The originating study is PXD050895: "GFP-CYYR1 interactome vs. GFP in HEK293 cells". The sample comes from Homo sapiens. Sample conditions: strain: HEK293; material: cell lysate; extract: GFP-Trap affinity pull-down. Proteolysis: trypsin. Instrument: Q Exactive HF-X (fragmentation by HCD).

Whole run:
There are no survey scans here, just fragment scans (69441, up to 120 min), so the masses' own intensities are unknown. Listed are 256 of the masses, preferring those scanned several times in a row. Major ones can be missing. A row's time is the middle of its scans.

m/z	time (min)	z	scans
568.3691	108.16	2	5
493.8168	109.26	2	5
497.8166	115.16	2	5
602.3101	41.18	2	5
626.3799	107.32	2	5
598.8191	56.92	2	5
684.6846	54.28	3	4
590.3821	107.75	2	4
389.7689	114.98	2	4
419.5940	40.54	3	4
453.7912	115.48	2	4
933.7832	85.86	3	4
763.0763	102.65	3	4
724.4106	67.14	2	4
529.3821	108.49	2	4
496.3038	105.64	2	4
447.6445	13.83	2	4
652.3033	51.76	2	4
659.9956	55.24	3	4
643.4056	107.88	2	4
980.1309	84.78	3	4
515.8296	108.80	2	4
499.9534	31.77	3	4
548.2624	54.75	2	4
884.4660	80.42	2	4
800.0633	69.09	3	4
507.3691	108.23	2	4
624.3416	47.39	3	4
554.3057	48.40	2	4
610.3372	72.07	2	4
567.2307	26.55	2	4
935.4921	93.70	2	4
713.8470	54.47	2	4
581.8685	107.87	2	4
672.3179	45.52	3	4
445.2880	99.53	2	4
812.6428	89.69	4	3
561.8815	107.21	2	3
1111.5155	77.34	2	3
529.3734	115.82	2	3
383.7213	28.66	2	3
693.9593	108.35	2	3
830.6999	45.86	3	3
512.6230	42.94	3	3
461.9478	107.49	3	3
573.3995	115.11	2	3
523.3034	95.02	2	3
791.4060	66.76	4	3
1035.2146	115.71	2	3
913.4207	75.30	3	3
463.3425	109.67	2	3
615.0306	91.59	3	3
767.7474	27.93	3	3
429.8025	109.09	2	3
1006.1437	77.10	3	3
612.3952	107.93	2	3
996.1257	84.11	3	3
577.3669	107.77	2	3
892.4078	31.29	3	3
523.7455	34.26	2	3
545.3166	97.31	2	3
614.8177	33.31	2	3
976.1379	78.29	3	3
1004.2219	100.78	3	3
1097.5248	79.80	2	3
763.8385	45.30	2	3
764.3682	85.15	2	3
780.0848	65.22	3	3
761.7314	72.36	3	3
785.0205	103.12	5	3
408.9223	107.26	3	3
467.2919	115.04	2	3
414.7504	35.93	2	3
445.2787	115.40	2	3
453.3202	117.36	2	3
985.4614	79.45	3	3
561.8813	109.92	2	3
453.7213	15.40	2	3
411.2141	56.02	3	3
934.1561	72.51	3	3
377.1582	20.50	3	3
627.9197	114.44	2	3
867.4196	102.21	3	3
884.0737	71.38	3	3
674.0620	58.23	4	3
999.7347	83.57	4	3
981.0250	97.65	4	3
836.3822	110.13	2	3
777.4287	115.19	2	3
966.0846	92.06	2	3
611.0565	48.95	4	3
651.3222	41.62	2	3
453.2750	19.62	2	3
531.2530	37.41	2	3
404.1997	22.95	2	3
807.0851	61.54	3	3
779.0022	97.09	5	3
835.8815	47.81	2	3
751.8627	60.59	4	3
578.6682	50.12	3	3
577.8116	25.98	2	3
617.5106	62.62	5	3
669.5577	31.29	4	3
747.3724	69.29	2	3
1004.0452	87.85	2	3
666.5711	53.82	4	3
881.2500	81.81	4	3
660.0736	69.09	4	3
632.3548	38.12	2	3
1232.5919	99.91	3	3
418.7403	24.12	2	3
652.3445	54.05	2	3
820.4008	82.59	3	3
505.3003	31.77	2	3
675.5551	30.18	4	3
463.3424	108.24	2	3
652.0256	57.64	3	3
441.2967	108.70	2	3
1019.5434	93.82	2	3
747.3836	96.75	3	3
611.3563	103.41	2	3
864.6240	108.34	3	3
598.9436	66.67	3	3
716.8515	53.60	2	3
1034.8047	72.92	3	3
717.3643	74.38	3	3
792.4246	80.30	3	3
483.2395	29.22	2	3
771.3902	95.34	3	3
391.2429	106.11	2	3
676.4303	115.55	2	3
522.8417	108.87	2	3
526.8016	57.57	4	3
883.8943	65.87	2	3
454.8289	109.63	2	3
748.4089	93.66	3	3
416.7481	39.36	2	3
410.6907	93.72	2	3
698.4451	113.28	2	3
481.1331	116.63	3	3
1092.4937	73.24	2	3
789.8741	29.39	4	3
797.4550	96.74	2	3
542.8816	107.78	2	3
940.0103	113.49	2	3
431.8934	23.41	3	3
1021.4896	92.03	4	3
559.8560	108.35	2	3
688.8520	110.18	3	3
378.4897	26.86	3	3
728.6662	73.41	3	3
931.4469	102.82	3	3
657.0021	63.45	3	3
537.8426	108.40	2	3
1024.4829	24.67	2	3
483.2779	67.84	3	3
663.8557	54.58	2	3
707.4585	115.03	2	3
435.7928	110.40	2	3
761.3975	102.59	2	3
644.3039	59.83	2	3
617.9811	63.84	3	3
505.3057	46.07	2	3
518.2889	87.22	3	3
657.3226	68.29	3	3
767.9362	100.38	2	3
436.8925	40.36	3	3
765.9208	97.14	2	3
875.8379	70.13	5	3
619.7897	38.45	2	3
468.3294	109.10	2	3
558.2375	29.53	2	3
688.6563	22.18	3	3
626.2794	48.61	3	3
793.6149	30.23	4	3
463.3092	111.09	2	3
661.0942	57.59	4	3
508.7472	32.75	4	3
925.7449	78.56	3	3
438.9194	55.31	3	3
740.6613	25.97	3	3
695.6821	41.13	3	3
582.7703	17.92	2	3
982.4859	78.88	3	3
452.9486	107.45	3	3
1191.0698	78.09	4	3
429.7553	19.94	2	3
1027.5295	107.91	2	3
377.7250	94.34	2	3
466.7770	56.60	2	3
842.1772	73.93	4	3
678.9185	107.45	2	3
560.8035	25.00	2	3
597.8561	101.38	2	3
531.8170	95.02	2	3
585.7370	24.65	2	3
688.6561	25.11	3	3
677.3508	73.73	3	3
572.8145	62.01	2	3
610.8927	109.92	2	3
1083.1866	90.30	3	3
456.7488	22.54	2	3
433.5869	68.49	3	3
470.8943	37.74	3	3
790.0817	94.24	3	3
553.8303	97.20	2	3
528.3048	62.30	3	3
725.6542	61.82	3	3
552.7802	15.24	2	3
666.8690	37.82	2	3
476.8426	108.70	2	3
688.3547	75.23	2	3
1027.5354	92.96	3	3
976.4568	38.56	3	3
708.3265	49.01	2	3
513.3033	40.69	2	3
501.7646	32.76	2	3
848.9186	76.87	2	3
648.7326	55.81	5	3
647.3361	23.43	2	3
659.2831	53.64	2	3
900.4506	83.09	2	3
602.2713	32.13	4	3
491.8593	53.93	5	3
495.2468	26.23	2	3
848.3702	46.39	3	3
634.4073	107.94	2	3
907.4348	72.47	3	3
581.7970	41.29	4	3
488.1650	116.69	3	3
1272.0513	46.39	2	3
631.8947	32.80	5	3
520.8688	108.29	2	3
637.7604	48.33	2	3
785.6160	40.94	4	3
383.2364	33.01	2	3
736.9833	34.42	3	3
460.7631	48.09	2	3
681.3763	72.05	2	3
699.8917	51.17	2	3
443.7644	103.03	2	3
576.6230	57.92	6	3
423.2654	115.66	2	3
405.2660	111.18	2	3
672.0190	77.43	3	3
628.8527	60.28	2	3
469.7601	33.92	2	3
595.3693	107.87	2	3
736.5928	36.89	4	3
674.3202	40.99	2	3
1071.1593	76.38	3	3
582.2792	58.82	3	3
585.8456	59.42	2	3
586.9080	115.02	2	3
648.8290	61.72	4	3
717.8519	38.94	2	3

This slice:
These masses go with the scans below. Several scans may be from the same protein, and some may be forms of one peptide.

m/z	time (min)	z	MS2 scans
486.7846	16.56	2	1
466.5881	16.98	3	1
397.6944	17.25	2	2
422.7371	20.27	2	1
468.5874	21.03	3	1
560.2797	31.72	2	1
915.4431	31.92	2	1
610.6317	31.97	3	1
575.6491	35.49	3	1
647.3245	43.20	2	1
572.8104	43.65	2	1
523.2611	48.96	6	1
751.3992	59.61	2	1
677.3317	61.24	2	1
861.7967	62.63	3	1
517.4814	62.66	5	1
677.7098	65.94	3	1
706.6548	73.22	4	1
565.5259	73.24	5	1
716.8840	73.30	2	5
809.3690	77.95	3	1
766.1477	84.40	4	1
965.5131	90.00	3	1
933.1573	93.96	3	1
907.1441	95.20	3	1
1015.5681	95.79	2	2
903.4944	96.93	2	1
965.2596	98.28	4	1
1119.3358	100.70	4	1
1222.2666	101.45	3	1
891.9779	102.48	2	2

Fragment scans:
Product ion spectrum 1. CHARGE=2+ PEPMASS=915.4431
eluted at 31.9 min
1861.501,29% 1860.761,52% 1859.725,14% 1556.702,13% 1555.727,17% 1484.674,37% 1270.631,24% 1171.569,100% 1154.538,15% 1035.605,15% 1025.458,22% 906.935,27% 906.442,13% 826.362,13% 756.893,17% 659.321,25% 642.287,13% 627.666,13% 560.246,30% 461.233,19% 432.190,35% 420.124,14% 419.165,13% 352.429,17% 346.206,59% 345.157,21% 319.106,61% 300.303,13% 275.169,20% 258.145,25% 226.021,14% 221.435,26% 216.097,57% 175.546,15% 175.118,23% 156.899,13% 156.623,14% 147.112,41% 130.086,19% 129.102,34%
ID: SQCLQVPEREAQDAQK (prob. 99%)
Annotated peaks: y1 at 147.112, y2 at 275.169, y3 at 346.206, y4 at 461.233, y10 at 1171.569, y11 at 1270.631, b2 at 216.097, b3 at 319.106, b4 at 432.190, b5 at 560.246, b6 at 659.321, b13 at 1484.674, b14 at 1555.727, y1-H2O at 129.102, y1-NH3 at 130.086, y2-NH3 at 258.145, y10-NH3 at 1154.538, b6-NH3 at 642.287, p-H2O++ at 906.442, p-NH3++ at 906.935, internal-QCL at 345.157

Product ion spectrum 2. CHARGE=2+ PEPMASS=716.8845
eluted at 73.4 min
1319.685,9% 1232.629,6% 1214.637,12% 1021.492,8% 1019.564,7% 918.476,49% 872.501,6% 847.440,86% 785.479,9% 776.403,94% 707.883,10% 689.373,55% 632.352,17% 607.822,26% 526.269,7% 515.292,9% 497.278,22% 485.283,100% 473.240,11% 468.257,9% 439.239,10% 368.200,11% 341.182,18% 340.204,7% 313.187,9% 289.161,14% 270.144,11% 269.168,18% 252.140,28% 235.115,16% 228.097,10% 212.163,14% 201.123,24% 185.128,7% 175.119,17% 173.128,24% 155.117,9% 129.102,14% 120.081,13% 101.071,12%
ID: LSARGFQTVPNSR (prob. 98%)
Annotated peaks: y1 at 175.119, y12 at 1319.685, b2 at 201.123, b5 at 485.283, b6 at 632.352, y11-H2O at 1214.637, y11-H2O++ at 607.822, b5-NH3 at 468.257, a2 at 173.128, p-H2O++ at 707.883, imm(Q) at 101.071, imm(F) at 120.081

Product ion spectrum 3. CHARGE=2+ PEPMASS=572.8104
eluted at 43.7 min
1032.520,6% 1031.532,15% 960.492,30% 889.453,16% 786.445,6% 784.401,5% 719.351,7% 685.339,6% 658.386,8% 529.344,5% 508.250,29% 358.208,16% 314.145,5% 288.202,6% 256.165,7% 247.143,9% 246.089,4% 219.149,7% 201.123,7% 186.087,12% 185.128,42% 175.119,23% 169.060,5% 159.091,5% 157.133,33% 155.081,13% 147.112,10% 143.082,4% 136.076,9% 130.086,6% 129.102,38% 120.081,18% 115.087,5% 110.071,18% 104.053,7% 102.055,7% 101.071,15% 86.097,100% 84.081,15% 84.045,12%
ID: IAACQEQILR (prob. 99%)
Annotated peaks: y1 at 175.119, y2 at 288.202, y4 at 529.344, y5 at 658.386, y6 at 786.445, y7 at 889.453, y8 at 960.492, y9 at 1031.532, b2 at 185.128, b3 at 256.165, a2 at 157.133, internal-AA-CO at 115.087, internal-AA at 143.082, internal-AAC at 246.089, imm(E-H2O) at 84.045, imm(L/I) at 86.097, imm(Q) at 101.071, imm(E) at 102.055

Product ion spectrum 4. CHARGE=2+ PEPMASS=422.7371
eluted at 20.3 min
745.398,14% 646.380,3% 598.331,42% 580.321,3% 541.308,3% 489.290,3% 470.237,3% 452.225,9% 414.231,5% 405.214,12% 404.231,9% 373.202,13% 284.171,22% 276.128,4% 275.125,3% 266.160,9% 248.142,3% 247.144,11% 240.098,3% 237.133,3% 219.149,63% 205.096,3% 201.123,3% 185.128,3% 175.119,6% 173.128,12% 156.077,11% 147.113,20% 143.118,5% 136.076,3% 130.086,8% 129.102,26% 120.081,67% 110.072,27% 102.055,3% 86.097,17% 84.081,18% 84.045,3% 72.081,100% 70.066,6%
ID: VFGGTVHK (prob. 99%)
Annotated peaks: y1 at 147.113, y2 at 284.171, y5 at 541.308, y6 at 598.331, y7 at 745.398, y7++ at 373.202, b2 at 247.144, y1-H2O at 129.102, y1-NH3 at 130.086, y2-H2O at 266.160, y6-H2O at 580.321, a2 at 219.149, internal-TV-CO at 173.128, internal-TV at 201.123, internal-FG at 205.096, internal-VH at 237.133, imm(V) at 72.081, imm(K-NH3) at 84.081, imm(H) at 110.072, imm(F) at 120.081

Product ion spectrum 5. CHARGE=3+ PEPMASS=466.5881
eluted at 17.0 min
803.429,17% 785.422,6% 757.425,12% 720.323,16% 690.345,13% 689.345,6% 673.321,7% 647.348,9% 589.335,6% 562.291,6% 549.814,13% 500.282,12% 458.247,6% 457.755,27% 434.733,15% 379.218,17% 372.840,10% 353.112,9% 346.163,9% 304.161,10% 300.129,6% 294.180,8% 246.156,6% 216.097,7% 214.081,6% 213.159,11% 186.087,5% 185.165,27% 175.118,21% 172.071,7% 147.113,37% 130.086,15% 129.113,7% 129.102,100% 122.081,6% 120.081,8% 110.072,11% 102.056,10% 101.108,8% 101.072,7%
ID: NGQVIEPDKNRK (prob. 90%)
Annotated peaks: y1 at 147.113, y6 at 757.425, y6++ at 379.218, y8++ at 500.282, y9++ at 549.814, b2 at 172.071, b3 at 300.129, y1-H2O at 129.102, y1-NH3 at 130.086, y7-H2O++ at 434.733, imm(Q) at 101.072, imm(K) at 101.108, imm(E) at 102.056, imm(R) at 129.113

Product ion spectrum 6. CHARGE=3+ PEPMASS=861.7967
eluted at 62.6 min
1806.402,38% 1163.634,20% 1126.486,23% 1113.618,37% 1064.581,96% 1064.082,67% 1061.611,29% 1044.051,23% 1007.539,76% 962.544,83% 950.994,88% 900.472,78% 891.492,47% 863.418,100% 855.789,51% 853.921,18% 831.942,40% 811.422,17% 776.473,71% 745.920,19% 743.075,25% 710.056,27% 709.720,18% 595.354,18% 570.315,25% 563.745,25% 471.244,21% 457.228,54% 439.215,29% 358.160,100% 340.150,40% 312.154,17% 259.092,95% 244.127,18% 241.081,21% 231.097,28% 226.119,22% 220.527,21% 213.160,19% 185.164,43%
ID: EEVVLLTHGDSVDKVADGFKVVAR (prob. 99%)
Annotated peaks: y7 at 776.473, y8 at 891.492, y9 at 962.544, y10 at 1061.611, y11++ at 595.354, y14++ at 745.920, y16++ at 831.942, y17++ at 900.472, y18++ at 950.994, y19++ at 1007.539, y20++ at 1064.082, y21++ at 1113.618, b2 at 259.092, b3 at 358.160, b4 at 457.228, b5 at 570.315, b15++ at 811.422, b2-H2O at 241.081, b3-H2O at 340.150, b4-H2O at 439.215, a2 at 231.097, p-H2O+++ at 855.789, internal-VL-CO at 185.164, internal-VL at 213.160, internal-DK at 244.127, y20++ iso1 at 1064.581

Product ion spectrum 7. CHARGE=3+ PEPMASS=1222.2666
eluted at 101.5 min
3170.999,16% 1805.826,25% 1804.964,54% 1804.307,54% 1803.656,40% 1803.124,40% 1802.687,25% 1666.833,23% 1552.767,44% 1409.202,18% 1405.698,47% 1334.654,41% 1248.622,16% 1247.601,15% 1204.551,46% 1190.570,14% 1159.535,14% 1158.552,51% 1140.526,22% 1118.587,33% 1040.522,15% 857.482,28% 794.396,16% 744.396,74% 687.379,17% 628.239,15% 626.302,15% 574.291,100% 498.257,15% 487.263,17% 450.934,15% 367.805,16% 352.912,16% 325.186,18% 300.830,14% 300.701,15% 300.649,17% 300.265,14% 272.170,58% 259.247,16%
ID: EGTPLNNSNSSLLLM[+15.9949]NGPGSLFASENFLGISSQPR (prob. 90%)
Annotated peaks: y2 at 272.170, y4 at 487.263, y5 at 574.291, y6 at 687.379, y7 at 744.396, y8 at 857.482, y10 at 1118.587, y12 at 1334.654, y13 at 1405.698, y14 at 1552.767, b5 at 498.257, internal-PLN at 325.186

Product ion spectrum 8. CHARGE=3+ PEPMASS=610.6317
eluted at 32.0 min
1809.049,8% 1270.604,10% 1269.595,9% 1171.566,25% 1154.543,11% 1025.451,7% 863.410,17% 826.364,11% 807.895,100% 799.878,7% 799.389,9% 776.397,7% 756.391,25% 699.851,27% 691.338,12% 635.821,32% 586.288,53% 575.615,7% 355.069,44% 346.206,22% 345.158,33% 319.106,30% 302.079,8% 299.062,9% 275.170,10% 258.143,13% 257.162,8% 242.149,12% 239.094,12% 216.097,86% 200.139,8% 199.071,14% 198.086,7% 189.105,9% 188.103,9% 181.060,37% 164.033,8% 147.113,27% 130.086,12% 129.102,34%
Same neutral mass as scan 1, at another charge and at about the same time. Recurring here: scan 1's b2, b3, y1, y2, y3 and y10.
ID: SQCLQVPEREAQDAQK (prob. 99%)
Annotated peaks: y1 at 147.113, y2 at 275.170, y3 at 346.206, y10 at 1171.566, y10++ at 586.288, y11++ at 635.821, y12++ at 699.851, y13++ at 756.391, y14++ at 807.895, b2 at 216.097, b3 at 319.106, y1-H2O at 129.102, y1-NH3 at 130.086, y2-H2O at 257.162, y2-NH3 at 258.143, y10-NH3 at 1154.543, y12-NH3++ at 691.338, y14-NH3++ at 799.389, y15-NH3++ at 863.410, b2-H2O at 198.086, b2-NH3 at 199.071, b3-NH3 at 302.079, a2 at 188.103, internal-LQ at 242.149, internal-QCL at 345.158

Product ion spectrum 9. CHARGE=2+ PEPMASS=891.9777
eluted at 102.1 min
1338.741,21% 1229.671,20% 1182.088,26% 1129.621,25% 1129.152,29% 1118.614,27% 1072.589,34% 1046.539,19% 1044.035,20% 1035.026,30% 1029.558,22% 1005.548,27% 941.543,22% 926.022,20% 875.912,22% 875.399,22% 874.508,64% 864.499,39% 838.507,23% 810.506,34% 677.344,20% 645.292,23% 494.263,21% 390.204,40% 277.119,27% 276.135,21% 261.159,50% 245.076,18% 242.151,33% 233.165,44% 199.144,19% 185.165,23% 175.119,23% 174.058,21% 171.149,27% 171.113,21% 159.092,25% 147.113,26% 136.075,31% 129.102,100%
ID: IFEFQLMPALVSM[+15.9949]LK (prob. 99%)
Annotated peaks: y1 at 147.113, y4 at 494.263, y8 at 874.508, y9 at 1005.548, b2 at 261.159, b3 at 390.204, y1-H2O at 129.102, y8-CH4SO at 810.506, y9-CH4SO at 941.543, y11-NH3 at 1229.671, a2 at 233.165

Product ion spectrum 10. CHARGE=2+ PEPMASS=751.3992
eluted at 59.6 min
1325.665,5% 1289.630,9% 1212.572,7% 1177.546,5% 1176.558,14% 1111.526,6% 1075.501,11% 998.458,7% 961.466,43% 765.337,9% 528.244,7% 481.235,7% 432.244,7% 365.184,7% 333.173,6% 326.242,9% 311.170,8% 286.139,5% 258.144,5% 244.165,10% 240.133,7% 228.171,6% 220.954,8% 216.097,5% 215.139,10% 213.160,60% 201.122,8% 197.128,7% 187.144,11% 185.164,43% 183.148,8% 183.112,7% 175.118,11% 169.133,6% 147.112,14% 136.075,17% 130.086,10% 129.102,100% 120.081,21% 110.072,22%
ID: IVLTNPVCTEVGEK (prob. 99%)
Annotated peaks: y1 at 147.112, y3 at 333.173, y4 at 432.244, y7 at 765.337, y9 at 961.466, y9++ at 481.235, y10 at 1075.501, y11 at 1176.558, y12 at 1289.630, b2 at 213.160, b3 at 326.242, y1-H2O at 129.102, y1-NH3 at 130.086, y2-H2O at 258.144, a2 at 185.164, internal-PV-CO at 169.133, internal-LT-CO at 187.144, internal-PV at 197.128, internal-LT at 215.139, internal-TN at 216.097, internal-EVG at 286.139, internal-NPV at 311.170

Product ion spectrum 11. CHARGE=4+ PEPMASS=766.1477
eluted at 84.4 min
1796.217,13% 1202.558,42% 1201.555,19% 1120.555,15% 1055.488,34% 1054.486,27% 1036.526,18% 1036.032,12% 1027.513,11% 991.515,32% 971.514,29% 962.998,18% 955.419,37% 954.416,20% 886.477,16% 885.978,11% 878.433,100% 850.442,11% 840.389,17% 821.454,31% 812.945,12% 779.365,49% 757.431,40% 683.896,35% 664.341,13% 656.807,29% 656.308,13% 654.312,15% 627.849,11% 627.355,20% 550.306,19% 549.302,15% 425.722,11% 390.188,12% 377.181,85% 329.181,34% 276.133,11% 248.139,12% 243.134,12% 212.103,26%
ID: no confident match

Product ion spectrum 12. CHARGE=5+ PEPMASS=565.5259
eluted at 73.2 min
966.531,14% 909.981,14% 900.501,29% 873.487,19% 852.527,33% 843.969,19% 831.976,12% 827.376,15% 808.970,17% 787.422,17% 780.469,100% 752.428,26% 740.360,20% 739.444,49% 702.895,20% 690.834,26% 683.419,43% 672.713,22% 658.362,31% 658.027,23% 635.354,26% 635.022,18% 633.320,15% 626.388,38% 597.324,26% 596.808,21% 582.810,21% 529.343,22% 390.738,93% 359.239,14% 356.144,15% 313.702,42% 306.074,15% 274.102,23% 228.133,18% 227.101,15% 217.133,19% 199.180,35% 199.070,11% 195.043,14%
ID: ILGRELGLPEELVSRHPFPGPGLAIR (prob. 99%)
Annotated peaks: y3 at 359.239, y5 at 529.343, y6++ at 313.702, y7 at 683.419, y8 at 780.469, y8++ at 390.738, y13++ at 702.895, y14++ at 752.428, y15++ at 808.970, y16++ at 873.487, y18+++ at 658.027, b7 at 739.444, b8 at 852.527, b15++ at 831.976, b16++ at 900.501, a2 at 199.180, internal-PE at 227.101, internal-PEE at 356.144, y18+++ iso1 at 658.362

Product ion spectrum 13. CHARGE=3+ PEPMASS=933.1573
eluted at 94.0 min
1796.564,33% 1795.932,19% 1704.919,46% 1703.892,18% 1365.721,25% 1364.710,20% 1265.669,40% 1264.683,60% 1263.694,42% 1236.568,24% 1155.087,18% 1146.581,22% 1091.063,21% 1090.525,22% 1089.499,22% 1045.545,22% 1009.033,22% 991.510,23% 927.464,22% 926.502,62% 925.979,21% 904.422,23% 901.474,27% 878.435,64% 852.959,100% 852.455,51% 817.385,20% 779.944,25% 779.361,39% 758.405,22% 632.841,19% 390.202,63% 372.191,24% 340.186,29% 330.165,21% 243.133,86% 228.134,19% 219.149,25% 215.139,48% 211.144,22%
ID: ELFVQSEIFPLETPAFAIKEQ[+0.9840]GFR (prob. 75%)
Annotated peaks: y11 at 1264.683, y11++ at 632.841, y12 at 1365.721, y15 at 1704.919, y15++ at 852.959, y16++ at 926.502, y19++ at 1091.063, y20++ at 1155.087, b2 at 243.133, b3 at 390.202, y20-NH3++ at 1146.581, b3-H2O at 372.191, a2 at 215.139, p-NH3+++ at 927.464, internal-PL at 211.144, internal-VQ at 228.134, internal-SEI at 330.165, internal-PLE at 340.186

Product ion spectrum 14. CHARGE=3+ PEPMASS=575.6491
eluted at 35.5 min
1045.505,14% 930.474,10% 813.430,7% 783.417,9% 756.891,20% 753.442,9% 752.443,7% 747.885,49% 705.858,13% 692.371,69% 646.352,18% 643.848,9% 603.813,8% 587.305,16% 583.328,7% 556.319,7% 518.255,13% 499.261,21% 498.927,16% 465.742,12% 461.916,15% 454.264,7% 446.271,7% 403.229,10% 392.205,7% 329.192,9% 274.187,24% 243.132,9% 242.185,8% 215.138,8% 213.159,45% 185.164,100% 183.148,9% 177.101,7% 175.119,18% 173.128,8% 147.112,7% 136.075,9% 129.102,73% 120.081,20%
ID: VIEPLKDFHKDEVR (prob. 99%)
Annotated peaks: y1 at 175.119, y2 at 274.187, y3 at 403.229, y4 at 518.255, y5 at 646.352, y6 at 783.417, y6++ at 392.205, y7 at 930.474, y7++ at 465.742, y8 at 1045.505, y9++ at 587.305, y10++ at 643.848, y11++ at 692.371, y11+++ at 461.916, y12++ at 756.891, y13++ at 813.430, b2 at 213.159, y12-H2O++ at 747.885, a2 at 185.164, internal-IE-CO at 215.138, internal-LK at 242.185, internal-IE at 243.132, internal-PLKD at 454.264, imm(F) at 120.081

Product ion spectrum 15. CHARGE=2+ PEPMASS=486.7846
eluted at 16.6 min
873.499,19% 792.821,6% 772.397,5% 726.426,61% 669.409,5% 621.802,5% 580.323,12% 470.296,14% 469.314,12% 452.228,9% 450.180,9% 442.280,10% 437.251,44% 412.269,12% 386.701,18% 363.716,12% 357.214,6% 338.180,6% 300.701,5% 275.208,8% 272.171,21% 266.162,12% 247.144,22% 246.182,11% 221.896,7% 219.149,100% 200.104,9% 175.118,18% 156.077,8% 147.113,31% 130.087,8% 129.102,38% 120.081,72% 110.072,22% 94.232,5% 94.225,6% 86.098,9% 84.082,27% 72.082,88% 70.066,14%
Against scan 4, the neutral mass is about 128.10 Da heavier. The peaks in common include scan 4's b2 and y1. Shifted by that mass, divided by the ion's charge: scan 4's y2 to 412.269 (y3 here), y5 to 669.409 (y6 here), y6 to 726.426 (y7 here), y7 to 873.499 (y8 here), y7++ to 437.251 (y8++ here).
ID: VFGGTVHKK (prob. 99%)
Annotated peaks: y1 at 147.113, y2 at 275.208, y3 at 412.269, y6 at 669.409, y7 at 726.426, y7++ at 363.716, y8 at 873.499, y8++ at 437.251, b2 at 247.144, y1-H2O at 129.102, y1-NH3 at 130.087, a2 at 219.149, internal-HK at 266.162, imm(V) at 72.082, imm(K-NH3) at 84.082, imm(H) at 110.072, imm(F) at 120.081

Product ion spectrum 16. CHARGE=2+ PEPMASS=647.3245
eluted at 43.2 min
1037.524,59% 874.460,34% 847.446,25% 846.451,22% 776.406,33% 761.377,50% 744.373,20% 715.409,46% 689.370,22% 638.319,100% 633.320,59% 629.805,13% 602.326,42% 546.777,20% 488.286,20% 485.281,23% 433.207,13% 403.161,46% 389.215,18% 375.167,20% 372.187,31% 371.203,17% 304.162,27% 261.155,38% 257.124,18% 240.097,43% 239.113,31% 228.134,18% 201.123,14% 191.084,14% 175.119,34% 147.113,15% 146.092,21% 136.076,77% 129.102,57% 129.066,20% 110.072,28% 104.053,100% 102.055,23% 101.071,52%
ID: QQYLQSIEER (prob. 99%)
Annotated peaks: y1 at 175.119, y2 at 304.162, y3 at 433.207, y5 at 633.320, y6 at 761.377, y7 at 874.460, y8 at 1037.524, b2 at 257.124, y6-H2O++ at 372.187, b2-H2O at 239.113, b2-NH3 at 240.097, b3-NH3 at 403.161, a1 at 101.071, p-H2O++ at 638.319, internal-SI at 201.123, imm(E) at 102.055, imm(Y) at 136.076
Probable co-eluting peptide: MSM[+15.9949]KEVDEQMLNVQNK [z=3] - y1 at 147.113, y2 at 261.155, y3 at 389.215, y4 at 488.286, y5 at 602.326, y6 at 715.409, y7 at 846.451

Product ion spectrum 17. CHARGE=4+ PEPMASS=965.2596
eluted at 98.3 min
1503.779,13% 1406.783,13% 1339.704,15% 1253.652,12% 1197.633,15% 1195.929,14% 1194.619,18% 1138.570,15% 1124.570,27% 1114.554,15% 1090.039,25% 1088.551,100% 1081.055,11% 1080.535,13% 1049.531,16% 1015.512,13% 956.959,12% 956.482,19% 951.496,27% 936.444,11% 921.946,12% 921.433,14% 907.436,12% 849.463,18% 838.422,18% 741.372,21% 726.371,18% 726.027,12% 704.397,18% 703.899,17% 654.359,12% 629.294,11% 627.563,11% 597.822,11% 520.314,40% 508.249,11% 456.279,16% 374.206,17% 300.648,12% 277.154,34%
ID: IYPLPHMYVIKDLVPDLSNFYAQYKSIEPYLK (prob. 90%)
Annotated peaks: y4 at 520.314, y7 at 849.463, y11 at 1339.704, y18++ at 1088.551, y18+++ at 726.027, y20++ at 1194.619, y25++ at 1503.779, y28+++ at 1124.570, b2 at 277.154, b3 at 374.206, b8 at 1015.512, b8++ at 508.249, b9 at 1114.554, internal-VIKD at 456.279, internal-PHMYVI at 741.372

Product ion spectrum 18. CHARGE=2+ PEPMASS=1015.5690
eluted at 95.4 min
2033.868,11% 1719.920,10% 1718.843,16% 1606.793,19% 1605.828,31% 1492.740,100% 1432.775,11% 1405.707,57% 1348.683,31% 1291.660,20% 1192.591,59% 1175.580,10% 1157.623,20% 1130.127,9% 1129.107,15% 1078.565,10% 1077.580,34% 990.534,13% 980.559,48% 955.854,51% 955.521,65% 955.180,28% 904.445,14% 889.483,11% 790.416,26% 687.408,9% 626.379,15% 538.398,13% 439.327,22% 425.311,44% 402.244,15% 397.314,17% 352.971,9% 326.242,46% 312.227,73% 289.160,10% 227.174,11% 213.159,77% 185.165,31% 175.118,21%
ID: VLVLLSGGVDSTVCTALLNR (prob. 99%)
Annotated peaks: y1 at 175.118, y2 at 289.160, y3 at 402.244, y6 at 687.408, y7 at 790.416, y8 at 889.483, y9 at 990.534, y10 at 1077.580, y11 at 1192.591, y12 at 1291.660, y13 at 1348.683, y14 at 1405.707, y15 at 1492.740, y16 at 1605.828, b2 at 213.159, b3 at 312.227, b4 at 425.311, b5 at 538.398, y11-NH3 at 1175.580, a2 at 185.165, a4 at 397.314, internal-LL at 227.174, internal-LVL at 326.242, internal-LVLL at 439.327

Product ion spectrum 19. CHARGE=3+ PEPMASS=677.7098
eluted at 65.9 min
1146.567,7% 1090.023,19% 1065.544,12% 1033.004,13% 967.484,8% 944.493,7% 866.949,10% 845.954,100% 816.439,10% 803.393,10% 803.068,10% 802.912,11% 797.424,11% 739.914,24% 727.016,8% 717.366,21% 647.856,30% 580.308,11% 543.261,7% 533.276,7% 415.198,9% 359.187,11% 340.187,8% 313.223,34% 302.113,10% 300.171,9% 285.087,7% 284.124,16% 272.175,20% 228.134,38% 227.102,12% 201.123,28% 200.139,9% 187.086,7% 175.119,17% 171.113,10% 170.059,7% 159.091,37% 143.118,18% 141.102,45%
ID: LGGIPDALPTVAAPRPVCQR (prob. 90%)
Annotated peaks: y1 at 175.119, y12++ at 647.856, y14++ at 739.914, y15++ at 797.424, y16++ at 845.954, b2 at 171.113, b3 at 228.134, a2 at 143.118, a3 at 200.139, internal-PDA at 284.124

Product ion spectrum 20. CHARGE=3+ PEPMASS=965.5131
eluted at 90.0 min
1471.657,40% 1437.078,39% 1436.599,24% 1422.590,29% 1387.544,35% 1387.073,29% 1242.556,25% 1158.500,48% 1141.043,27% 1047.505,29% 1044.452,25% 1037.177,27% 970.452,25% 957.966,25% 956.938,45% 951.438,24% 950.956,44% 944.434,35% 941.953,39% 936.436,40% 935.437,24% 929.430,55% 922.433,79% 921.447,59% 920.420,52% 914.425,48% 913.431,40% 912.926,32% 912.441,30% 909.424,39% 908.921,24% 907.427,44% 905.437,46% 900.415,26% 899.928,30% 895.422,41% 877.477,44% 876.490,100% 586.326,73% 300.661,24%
ID: KQEIIKVTEQLIEAINNGDFEAYTK (prob. 60%)
Annotated peaks: y9 at 1044.452, y10 at 1158.500, y13 at 1471.657

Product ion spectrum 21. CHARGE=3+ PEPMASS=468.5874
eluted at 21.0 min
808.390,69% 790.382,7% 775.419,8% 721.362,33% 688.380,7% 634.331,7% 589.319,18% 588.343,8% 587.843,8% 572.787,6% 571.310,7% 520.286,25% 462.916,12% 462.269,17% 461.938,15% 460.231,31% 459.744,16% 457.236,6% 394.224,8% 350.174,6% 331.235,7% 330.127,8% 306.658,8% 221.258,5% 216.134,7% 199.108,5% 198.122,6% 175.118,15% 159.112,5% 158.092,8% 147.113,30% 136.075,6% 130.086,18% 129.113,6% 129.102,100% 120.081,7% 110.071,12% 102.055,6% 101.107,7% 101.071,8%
ID: KRESQSVEEALK (prob. 99%)
Annotated peaks: y1 at 147.113, y3 at 331.235, y5 at 589.319, y6 at 688.380, y7 at 775.419, b10++ at 572.787, y1-H2O at 129.102, y1-NH3 at 130.086, y5-H2O at 571.310, b5-NH3++ at 306.658, b6-NH3++ at 350.174, a1 at 101.107, p-NH3+++ at 462.916, internal-EEA at 330.127, imm(Q) at 101.071, imm(E) at 102.055, imm(R) at 129.113

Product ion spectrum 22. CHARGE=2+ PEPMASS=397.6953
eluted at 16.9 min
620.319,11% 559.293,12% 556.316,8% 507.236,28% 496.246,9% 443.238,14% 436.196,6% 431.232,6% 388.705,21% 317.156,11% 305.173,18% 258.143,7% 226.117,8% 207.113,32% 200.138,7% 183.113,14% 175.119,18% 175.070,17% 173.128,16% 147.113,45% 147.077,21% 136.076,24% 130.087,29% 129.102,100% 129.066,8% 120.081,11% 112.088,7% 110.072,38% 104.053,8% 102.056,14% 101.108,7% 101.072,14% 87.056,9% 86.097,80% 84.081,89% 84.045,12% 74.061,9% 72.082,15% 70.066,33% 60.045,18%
ID: SSLAM[+15.9949]NR (prob. 99%)
Annotated peaks: y1 at 175.119, y3 at 436.196, y4 at 507.236, y5 at 620.319, b2 at 175.070, y4-CH4SO at 443.238, a1 at 60.045, a2 at 147.077, imm(L/I) at 86.097, imm(N) at 87.056, imm(M) at 104.053, imm(R-NH3) at 112.088

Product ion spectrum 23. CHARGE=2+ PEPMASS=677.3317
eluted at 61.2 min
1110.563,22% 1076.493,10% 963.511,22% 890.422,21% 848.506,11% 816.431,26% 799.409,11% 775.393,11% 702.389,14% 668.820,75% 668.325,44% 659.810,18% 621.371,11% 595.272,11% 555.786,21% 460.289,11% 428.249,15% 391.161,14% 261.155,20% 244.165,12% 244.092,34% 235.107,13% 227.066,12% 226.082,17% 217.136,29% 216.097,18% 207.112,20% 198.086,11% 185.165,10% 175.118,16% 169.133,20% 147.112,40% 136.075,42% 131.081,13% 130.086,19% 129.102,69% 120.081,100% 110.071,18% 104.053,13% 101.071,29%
ID: IM[+15.9949]NSFSVMPSPK (prob. 50%) or IMNSFSVM[+15.9949]PSPK (prob. 35%)
Annotated peaks (first sequence): y1 at 147.112, y2 at 244.165, y4 at 428.249, y1-H2O at 129.102, y1-NH3 at 130.086, y10-NH3 at 1076.493, p-H2O++ at 668.325, p-NH3++ at 668.820, imm(M) at 104.053, imm(F) at 120.081

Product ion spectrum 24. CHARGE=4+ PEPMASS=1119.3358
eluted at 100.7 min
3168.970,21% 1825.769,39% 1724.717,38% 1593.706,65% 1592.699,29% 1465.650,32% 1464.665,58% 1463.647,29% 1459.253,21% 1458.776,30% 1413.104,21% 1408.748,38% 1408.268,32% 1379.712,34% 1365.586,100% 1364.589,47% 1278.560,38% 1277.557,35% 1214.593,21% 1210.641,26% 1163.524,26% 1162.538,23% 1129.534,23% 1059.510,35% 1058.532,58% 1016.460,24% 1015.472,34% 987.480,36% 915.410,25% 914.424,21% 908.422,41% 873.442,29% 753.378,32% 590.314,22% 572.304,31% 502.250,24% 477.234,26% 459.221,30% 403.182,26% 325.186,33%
ID: no peptide assigned

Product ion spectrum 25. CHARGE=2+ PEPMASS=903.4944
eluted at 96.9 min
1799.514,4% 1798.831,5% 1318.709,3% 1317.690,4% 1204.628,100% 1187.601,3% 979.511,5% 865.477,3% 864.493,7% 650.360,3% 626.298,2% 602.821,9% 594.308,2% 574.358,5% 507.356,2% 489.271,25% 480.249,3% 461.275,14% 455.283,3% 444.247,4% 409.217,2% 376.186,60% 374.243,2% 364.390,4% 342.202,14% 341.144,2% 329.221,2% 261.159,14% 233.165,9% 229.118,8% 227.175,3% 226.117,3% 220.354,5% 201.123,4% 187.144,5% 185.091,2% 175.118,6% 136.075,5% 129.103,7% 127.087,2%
ID: FLDLIPQDTLAVASFR (prob. 99%)
Annotated peaks: y1 at 175.118, y3 at 409.217, y4 at 480.249, y6 at 650.360, y8 at 864.493, y9 at 979.511, y11 at 1204.628, y11++ at 602.821, b2 at 261.159, b3 at 376.186, b4 at 489.271, y11-NH3 at 1187.601, y11-NH3++ at 594.308, a2 at 233.165, a4 at 461.275, internal-LD-CO at 201.123, internal-PQ at 226.117, internal-LI at 227.175, internal-LD at 229.118, internal-PQD at 341.144, internal-LDL at 342.202, internal-LDLI at 455.283

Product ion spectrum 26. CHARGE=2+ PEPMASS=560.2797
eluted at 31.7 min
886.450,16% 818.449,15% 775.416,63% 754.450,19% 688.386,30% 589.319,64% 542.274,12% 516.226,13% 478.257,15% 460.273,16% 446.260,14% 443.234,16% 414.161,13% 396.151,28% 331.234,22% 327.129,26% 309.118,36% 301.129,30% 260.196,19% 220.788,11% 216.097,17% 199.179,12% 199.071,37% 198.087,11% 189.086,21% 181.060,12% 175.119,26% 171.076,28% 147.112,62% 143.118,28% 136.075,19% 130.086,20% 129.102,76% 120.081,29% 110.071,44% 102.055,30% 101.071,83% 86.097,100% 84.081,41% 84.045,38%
Against scan 21, the neutral mass is about 284.20 Da lighter. Recurring here: scan 21's y1, y3, y5, y6 and y7.
ID: ESQSVEEALK (prob. 99%)
Annotated peaks: y1 at 147.112, y2 at 260.196, y3 at 331.234, y4 at 460.273, y5 at 589.319, y6 at 688.386, y7 at 775.416, y1-H2O at 129.102, y1-NH3 at 130.086, y8-NH3 at 886.450, y8-H2O++ at 443.234, b2-H2O at 199.071, b3-H2O at 327.129, b4-H2O at 414.161, a1 at 102.055, a2 at 189.086, internal-SQ-H2O at 198.087, internal-SQ at 216.097, imm(E-H2O) at 84.045, imm(K-NH3) at 84.081, imm(L/I) at 86.097, imm(Q) at 101.071

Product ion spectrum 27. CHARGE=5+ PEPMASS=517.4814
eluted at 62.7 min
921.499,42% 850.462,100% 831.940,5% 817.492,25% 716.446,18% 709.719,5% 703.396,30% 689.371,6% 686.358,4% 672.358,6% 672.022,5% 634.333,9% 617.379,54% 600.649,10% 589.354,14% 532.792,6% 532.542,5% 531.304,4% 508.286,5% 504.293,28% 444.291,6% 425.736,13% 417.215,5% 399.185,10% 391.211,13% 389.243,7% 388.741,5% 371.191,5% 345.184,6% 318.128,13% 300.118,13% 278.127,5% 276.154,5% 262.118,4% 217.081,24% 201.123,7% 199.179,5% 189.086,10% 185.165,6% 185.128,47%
ID: EEVVLLTHGDSVDKVADGFKVVAR (prob. 90%)
Annotated peaks: y4 at 444.291, y7++ at 388.741, y10++ at 531.304, y16++ at 831.940, y17+++ at 600.649, y18+++ at 634.333, y19+++ at 672.022, y20+++ at 709.719, b8 at 921.499, y19+++ iso1 at 672.358
Probable co-eluting peptide: TDTVLILCR [z=2] - b2 at 217.081, y2 at 278.127, b3 at 318.128, y3 at 391.211, y4 at 504.293, y5 at 617.379, y6 at 716.446, y7 at 817.492

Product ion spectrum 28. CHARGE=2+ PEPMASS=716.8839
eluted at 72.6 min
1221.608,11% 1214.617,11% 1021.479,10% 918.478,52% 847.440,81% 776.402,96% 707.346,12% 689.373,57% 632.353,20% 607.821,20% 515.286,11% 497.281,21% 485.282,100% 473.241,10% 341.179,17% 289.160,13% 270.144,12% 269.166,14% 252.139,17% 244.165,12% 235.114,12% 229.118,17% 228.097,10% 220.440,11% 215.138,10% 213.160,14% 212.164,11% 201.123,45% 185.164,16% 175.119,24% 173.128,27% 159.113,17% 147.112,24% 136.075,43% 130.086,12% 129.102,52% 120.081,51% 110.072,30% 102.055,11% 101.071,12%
Same precursor as scan 2. The peaks in common include scan 2's b2, b5, b6 and y1.
ID: LSARGFQTVPNSR (prob. 90%)
Annotated peaks: y1 at 175.119, y4 at 473.241, b2 at 201.123, b5 at 485.282, b6 at 632.353, y11-H2O++ at 607.821, a2 at 173.128, a3 at 244.165, imm(Q) at 101.071, imm(F) at 120.081

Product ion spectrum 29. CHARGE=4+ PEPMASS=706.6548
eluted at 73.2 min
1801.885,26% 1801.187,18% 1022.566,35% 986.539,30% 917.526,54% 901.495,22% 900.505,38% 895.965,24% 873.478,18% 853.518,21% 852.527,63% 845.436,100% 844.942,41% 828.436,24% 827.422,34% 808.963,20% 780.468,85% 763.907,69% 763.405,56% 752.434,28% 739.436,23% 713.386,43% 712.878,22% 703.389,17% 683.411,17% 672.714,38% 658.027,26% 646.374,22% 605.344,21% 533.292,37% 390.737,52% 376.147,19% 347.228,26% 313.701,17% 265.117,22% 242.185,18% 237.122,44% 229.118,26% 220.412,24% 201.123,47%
Same neutral mass as scan 12, at another charge and at about the same time. Shared peaks include that scan's y6++, y7, y8, y8++, y14++, y15++, y16++ and y18+++.
ID: ILGRELGLPEELVSRHPFPGPGLAIR (prob. 90%)
Annotated peaks: y6++ at 313.701, y7 at 683.411, y8 at 780.468, y8++ at 390.737, y14++ at 752.434, y15++ at 808.963, y16++ at 873.478, y18++ at 986.539, y18+++ at 658.027, b7 at 739.436, b8 at 852.527, b16++ at 900.505, b18++ at 1022.566
Probable co-eluting peptide: EVIKPYDWTYTTDYKGTLLGESLK [z=4] - b2 at 229.118, y3 at 347.228, y5 at 533.292, y6 at 646.374, b7 at 845.436, y9 at 917.526

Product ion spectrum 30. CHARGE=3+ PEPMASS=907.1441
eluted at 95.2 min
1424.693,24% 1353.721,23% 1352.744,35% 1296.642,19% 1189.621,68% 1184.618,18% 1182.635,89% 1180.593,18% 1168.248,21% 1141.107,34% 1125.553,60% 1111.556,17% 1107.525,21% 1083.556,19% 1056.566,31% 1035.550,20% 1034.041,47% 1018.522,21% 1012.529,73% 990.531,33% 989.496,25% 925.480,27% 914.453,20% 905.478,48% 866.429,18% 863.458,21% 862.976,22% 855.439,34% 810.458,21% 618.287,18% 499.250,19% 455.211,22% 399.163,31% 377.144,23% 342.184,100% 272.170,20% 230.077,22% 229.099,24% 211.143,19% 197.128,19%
ID: MPIPELDLSELEGLGLSDTATYKVK (prob. 90%)
Annotated peaks: y7 at 810.458, y9 at 1012.529, y11 at 1182.635, y13 at 1352.744, y21++ at 1141.107, y22++ at 1189.621, y24+++ at 863.458, b2 at 229.099, b3 at 342.184, b10 at 1125.553, b13 at 1424.693, b10-H2O at 1107.525, internal-PI at 211.143, internal-PELD at 455.211

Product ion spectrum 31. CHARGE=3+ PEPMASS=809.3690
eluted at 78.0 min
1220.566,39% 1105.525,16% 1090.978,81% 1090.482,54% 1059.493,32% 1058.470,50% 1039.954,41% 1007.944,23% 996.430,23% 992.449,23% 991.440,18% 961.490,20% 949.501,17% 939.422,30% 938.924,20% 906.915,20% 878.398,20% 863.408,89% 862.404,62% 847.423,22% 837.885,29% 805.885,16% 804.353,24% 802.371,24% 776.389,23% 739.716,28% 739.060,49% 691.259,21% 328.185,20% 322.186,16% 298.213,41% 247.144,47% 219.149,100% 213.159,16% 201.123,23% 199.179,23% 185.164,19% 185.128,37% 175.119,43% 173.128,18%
ID: VFTSDSDASGWAFRFPM[+15.9949]GEFR (prob. 90%)
Annotated peaks: y1 at 175.119, y2 at 322.186, y13++ at 802.371, y16++ at 938.924, y17++ at 996.430, y18++ at 1039.954, y19++ at 1090.482, b2 at 247.144, b15++ at 837.885, a2 at 219.149, y16++ iso1 at 939.422, y19++ iso1 at 1090.978

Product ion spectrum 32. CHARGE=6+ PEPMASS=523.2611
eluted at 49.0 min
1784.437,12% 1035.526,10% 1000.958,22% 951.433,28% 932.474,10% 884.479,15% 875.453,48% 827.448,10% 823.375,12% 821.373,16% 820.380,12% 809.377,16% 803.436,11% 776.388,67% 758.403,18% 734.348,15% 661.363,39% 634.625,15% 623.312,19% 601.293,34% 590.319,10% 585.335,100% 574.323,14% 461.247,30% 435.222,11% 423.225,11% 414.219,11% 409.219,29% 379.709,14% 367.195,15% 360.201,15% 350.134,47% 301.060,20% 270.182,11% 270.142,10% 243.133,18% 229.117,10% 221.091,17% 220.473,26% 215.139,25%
ID: LENAGGDLKDGHHHYEGAVVILDAGAQYGK (prob. 60%)
Annotated peaks: y3 at 367.195, y6 at 623.312, y8 at 809.377, y10 at 1035.526, b2 at 243.133, b18++ at 951.433, b18+++ at 634.625, b19++ at 1000.958, a2 at 215.139
Probable co-eluting peptide: GIVDSITGQR [z=2] - b3 at 270.182, y4 at 461.247, y6 at 661.363, y7 at 776.388, y8 at 875.453

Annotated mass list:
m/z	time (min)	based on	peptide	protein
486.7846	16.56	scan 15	VFGGTVHKK	GMPS
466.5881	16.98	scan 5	NGQVIEPDKNRK	ZC3H7A
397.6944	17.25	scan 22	SSLAM[+15.9949]NR	SMC4
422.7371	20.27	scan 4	VFGGTVHK	GMPS
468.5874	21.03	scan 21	KRESQSVEEALK	GMPS
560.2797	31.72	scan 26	ESQSVEEALK	GMPS
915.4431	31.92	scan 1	SQCLQVPEREAQDAQK	PDCD2L
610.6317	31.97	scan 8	SQCLQVPEREAQDAQK	PDCD2L
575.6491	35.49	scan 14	VIEPLKDFHKDEVR	GMPS
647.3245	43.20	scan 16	QQYLQSIEER	SDHB
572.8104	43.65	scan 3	IAACQEQILR	PDCD2L
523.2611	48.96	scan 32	LENAGGDLKDGHHHYEGAVVILDAGAQYGK (uncertain)	GMPS, if the peptide is right
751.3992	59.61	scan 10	IVLTNPVCTEVGEK	EIF2S3 (or a close relative)
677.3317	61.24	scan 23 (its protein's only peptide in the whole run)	IM[+15.9949]NSFSVMPSPK (site uncertain)	TUBB1 (rests on one peptide)
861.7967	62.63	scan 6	EEVVLLTHGDSVDKVADGFKVVAR	GMPS
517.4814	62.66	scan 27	EEVVLLTHGDSVDKVADGFKVVAR	GMPS
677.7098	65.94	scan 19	LGGIPDALPTVAAPRPVCQR	PDCD2L
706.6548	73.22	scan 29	ILGRELGLPEELVSRHPFPGPGLAIR	GMPS
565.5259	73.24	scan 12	ILGRELGLPEELVSRHPFPGPGLAIR	GMPS
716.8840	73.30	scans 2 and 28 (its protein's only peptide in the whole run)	LSARGFQTVPNSR	PCDH10 (rests on one peptide)
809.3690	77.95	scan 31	VFTSDSDASGWAFRFPM[+15.9949]GEFR	ZC3H7B
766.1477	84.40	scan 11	unlabelled	-
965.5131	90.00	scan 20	KQEIIKVTEQLIEAINNGDFEAYTK (uncertain)	CAMK2D, if the peptide is right
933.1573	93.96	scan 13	ELFVQSEIFPLETPAFAIKEQ[+0.9840]GFR (uncertain)	GMPS, if the peptide is right
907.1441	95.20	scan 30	MPIPELDLSELEGLGLSDTATYKVK	MLLT11
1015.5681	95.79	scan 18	VLVLLSGGVDSTVCTALLNR	GMPS
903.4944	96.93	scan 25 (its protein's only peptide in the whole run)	FLDLIPQDTLAVASFR	ATR (rests on one peptide)
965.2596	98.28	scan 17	IYPLPHMYVIKDLVPDLSNFYAQYKSIEPYLK	SDHB
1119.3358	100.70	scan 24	unlabelled	-
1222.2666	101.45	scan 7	EGTPLNNSNSSLLLM[+15.9949]NGPGSLFASENFLGISSQPR	ZC3H7A
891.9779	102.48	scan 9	IFEFQLMPALVSM[+15.9949]LK	PDCD2L

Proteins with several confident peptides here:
- Scans 1, 3, 8, 9 and 19: 4 peptides of Programmed cell death protein 2-like (PDCD2L, Q9BRP1). These scans cover residues 32-51, 98-113, 257-266 and 297-311 of its 358 residues.
- Scans 4, 6, 12, 14, 15, 18, 21, 26, 27 and 29: 8 peptides of GMP synthase [glutamine-hydrolyzing] (GMPS, P49915). These scans cover residues 113-121, 146-169, 239-258, 277-288 and 407-446 of its 693 residues. Scans 13 and 32 may belong here too.
- Scans 5 and 7: 2 peptides of Zinc finger CCCH domain-containing protein 7A (ZC3H7A, Q8IWR0). These scans cover residues 378-412 and 718-729 of its 971 residues.
- Scans 16 and 17: 2 peptides of Succinate dehydrogenase [ubiquinone] iron-sulfur subunit, mitochondrial (SDHB, P21912). These scans cover residues 127-158 and 168-177 of its 280 residues.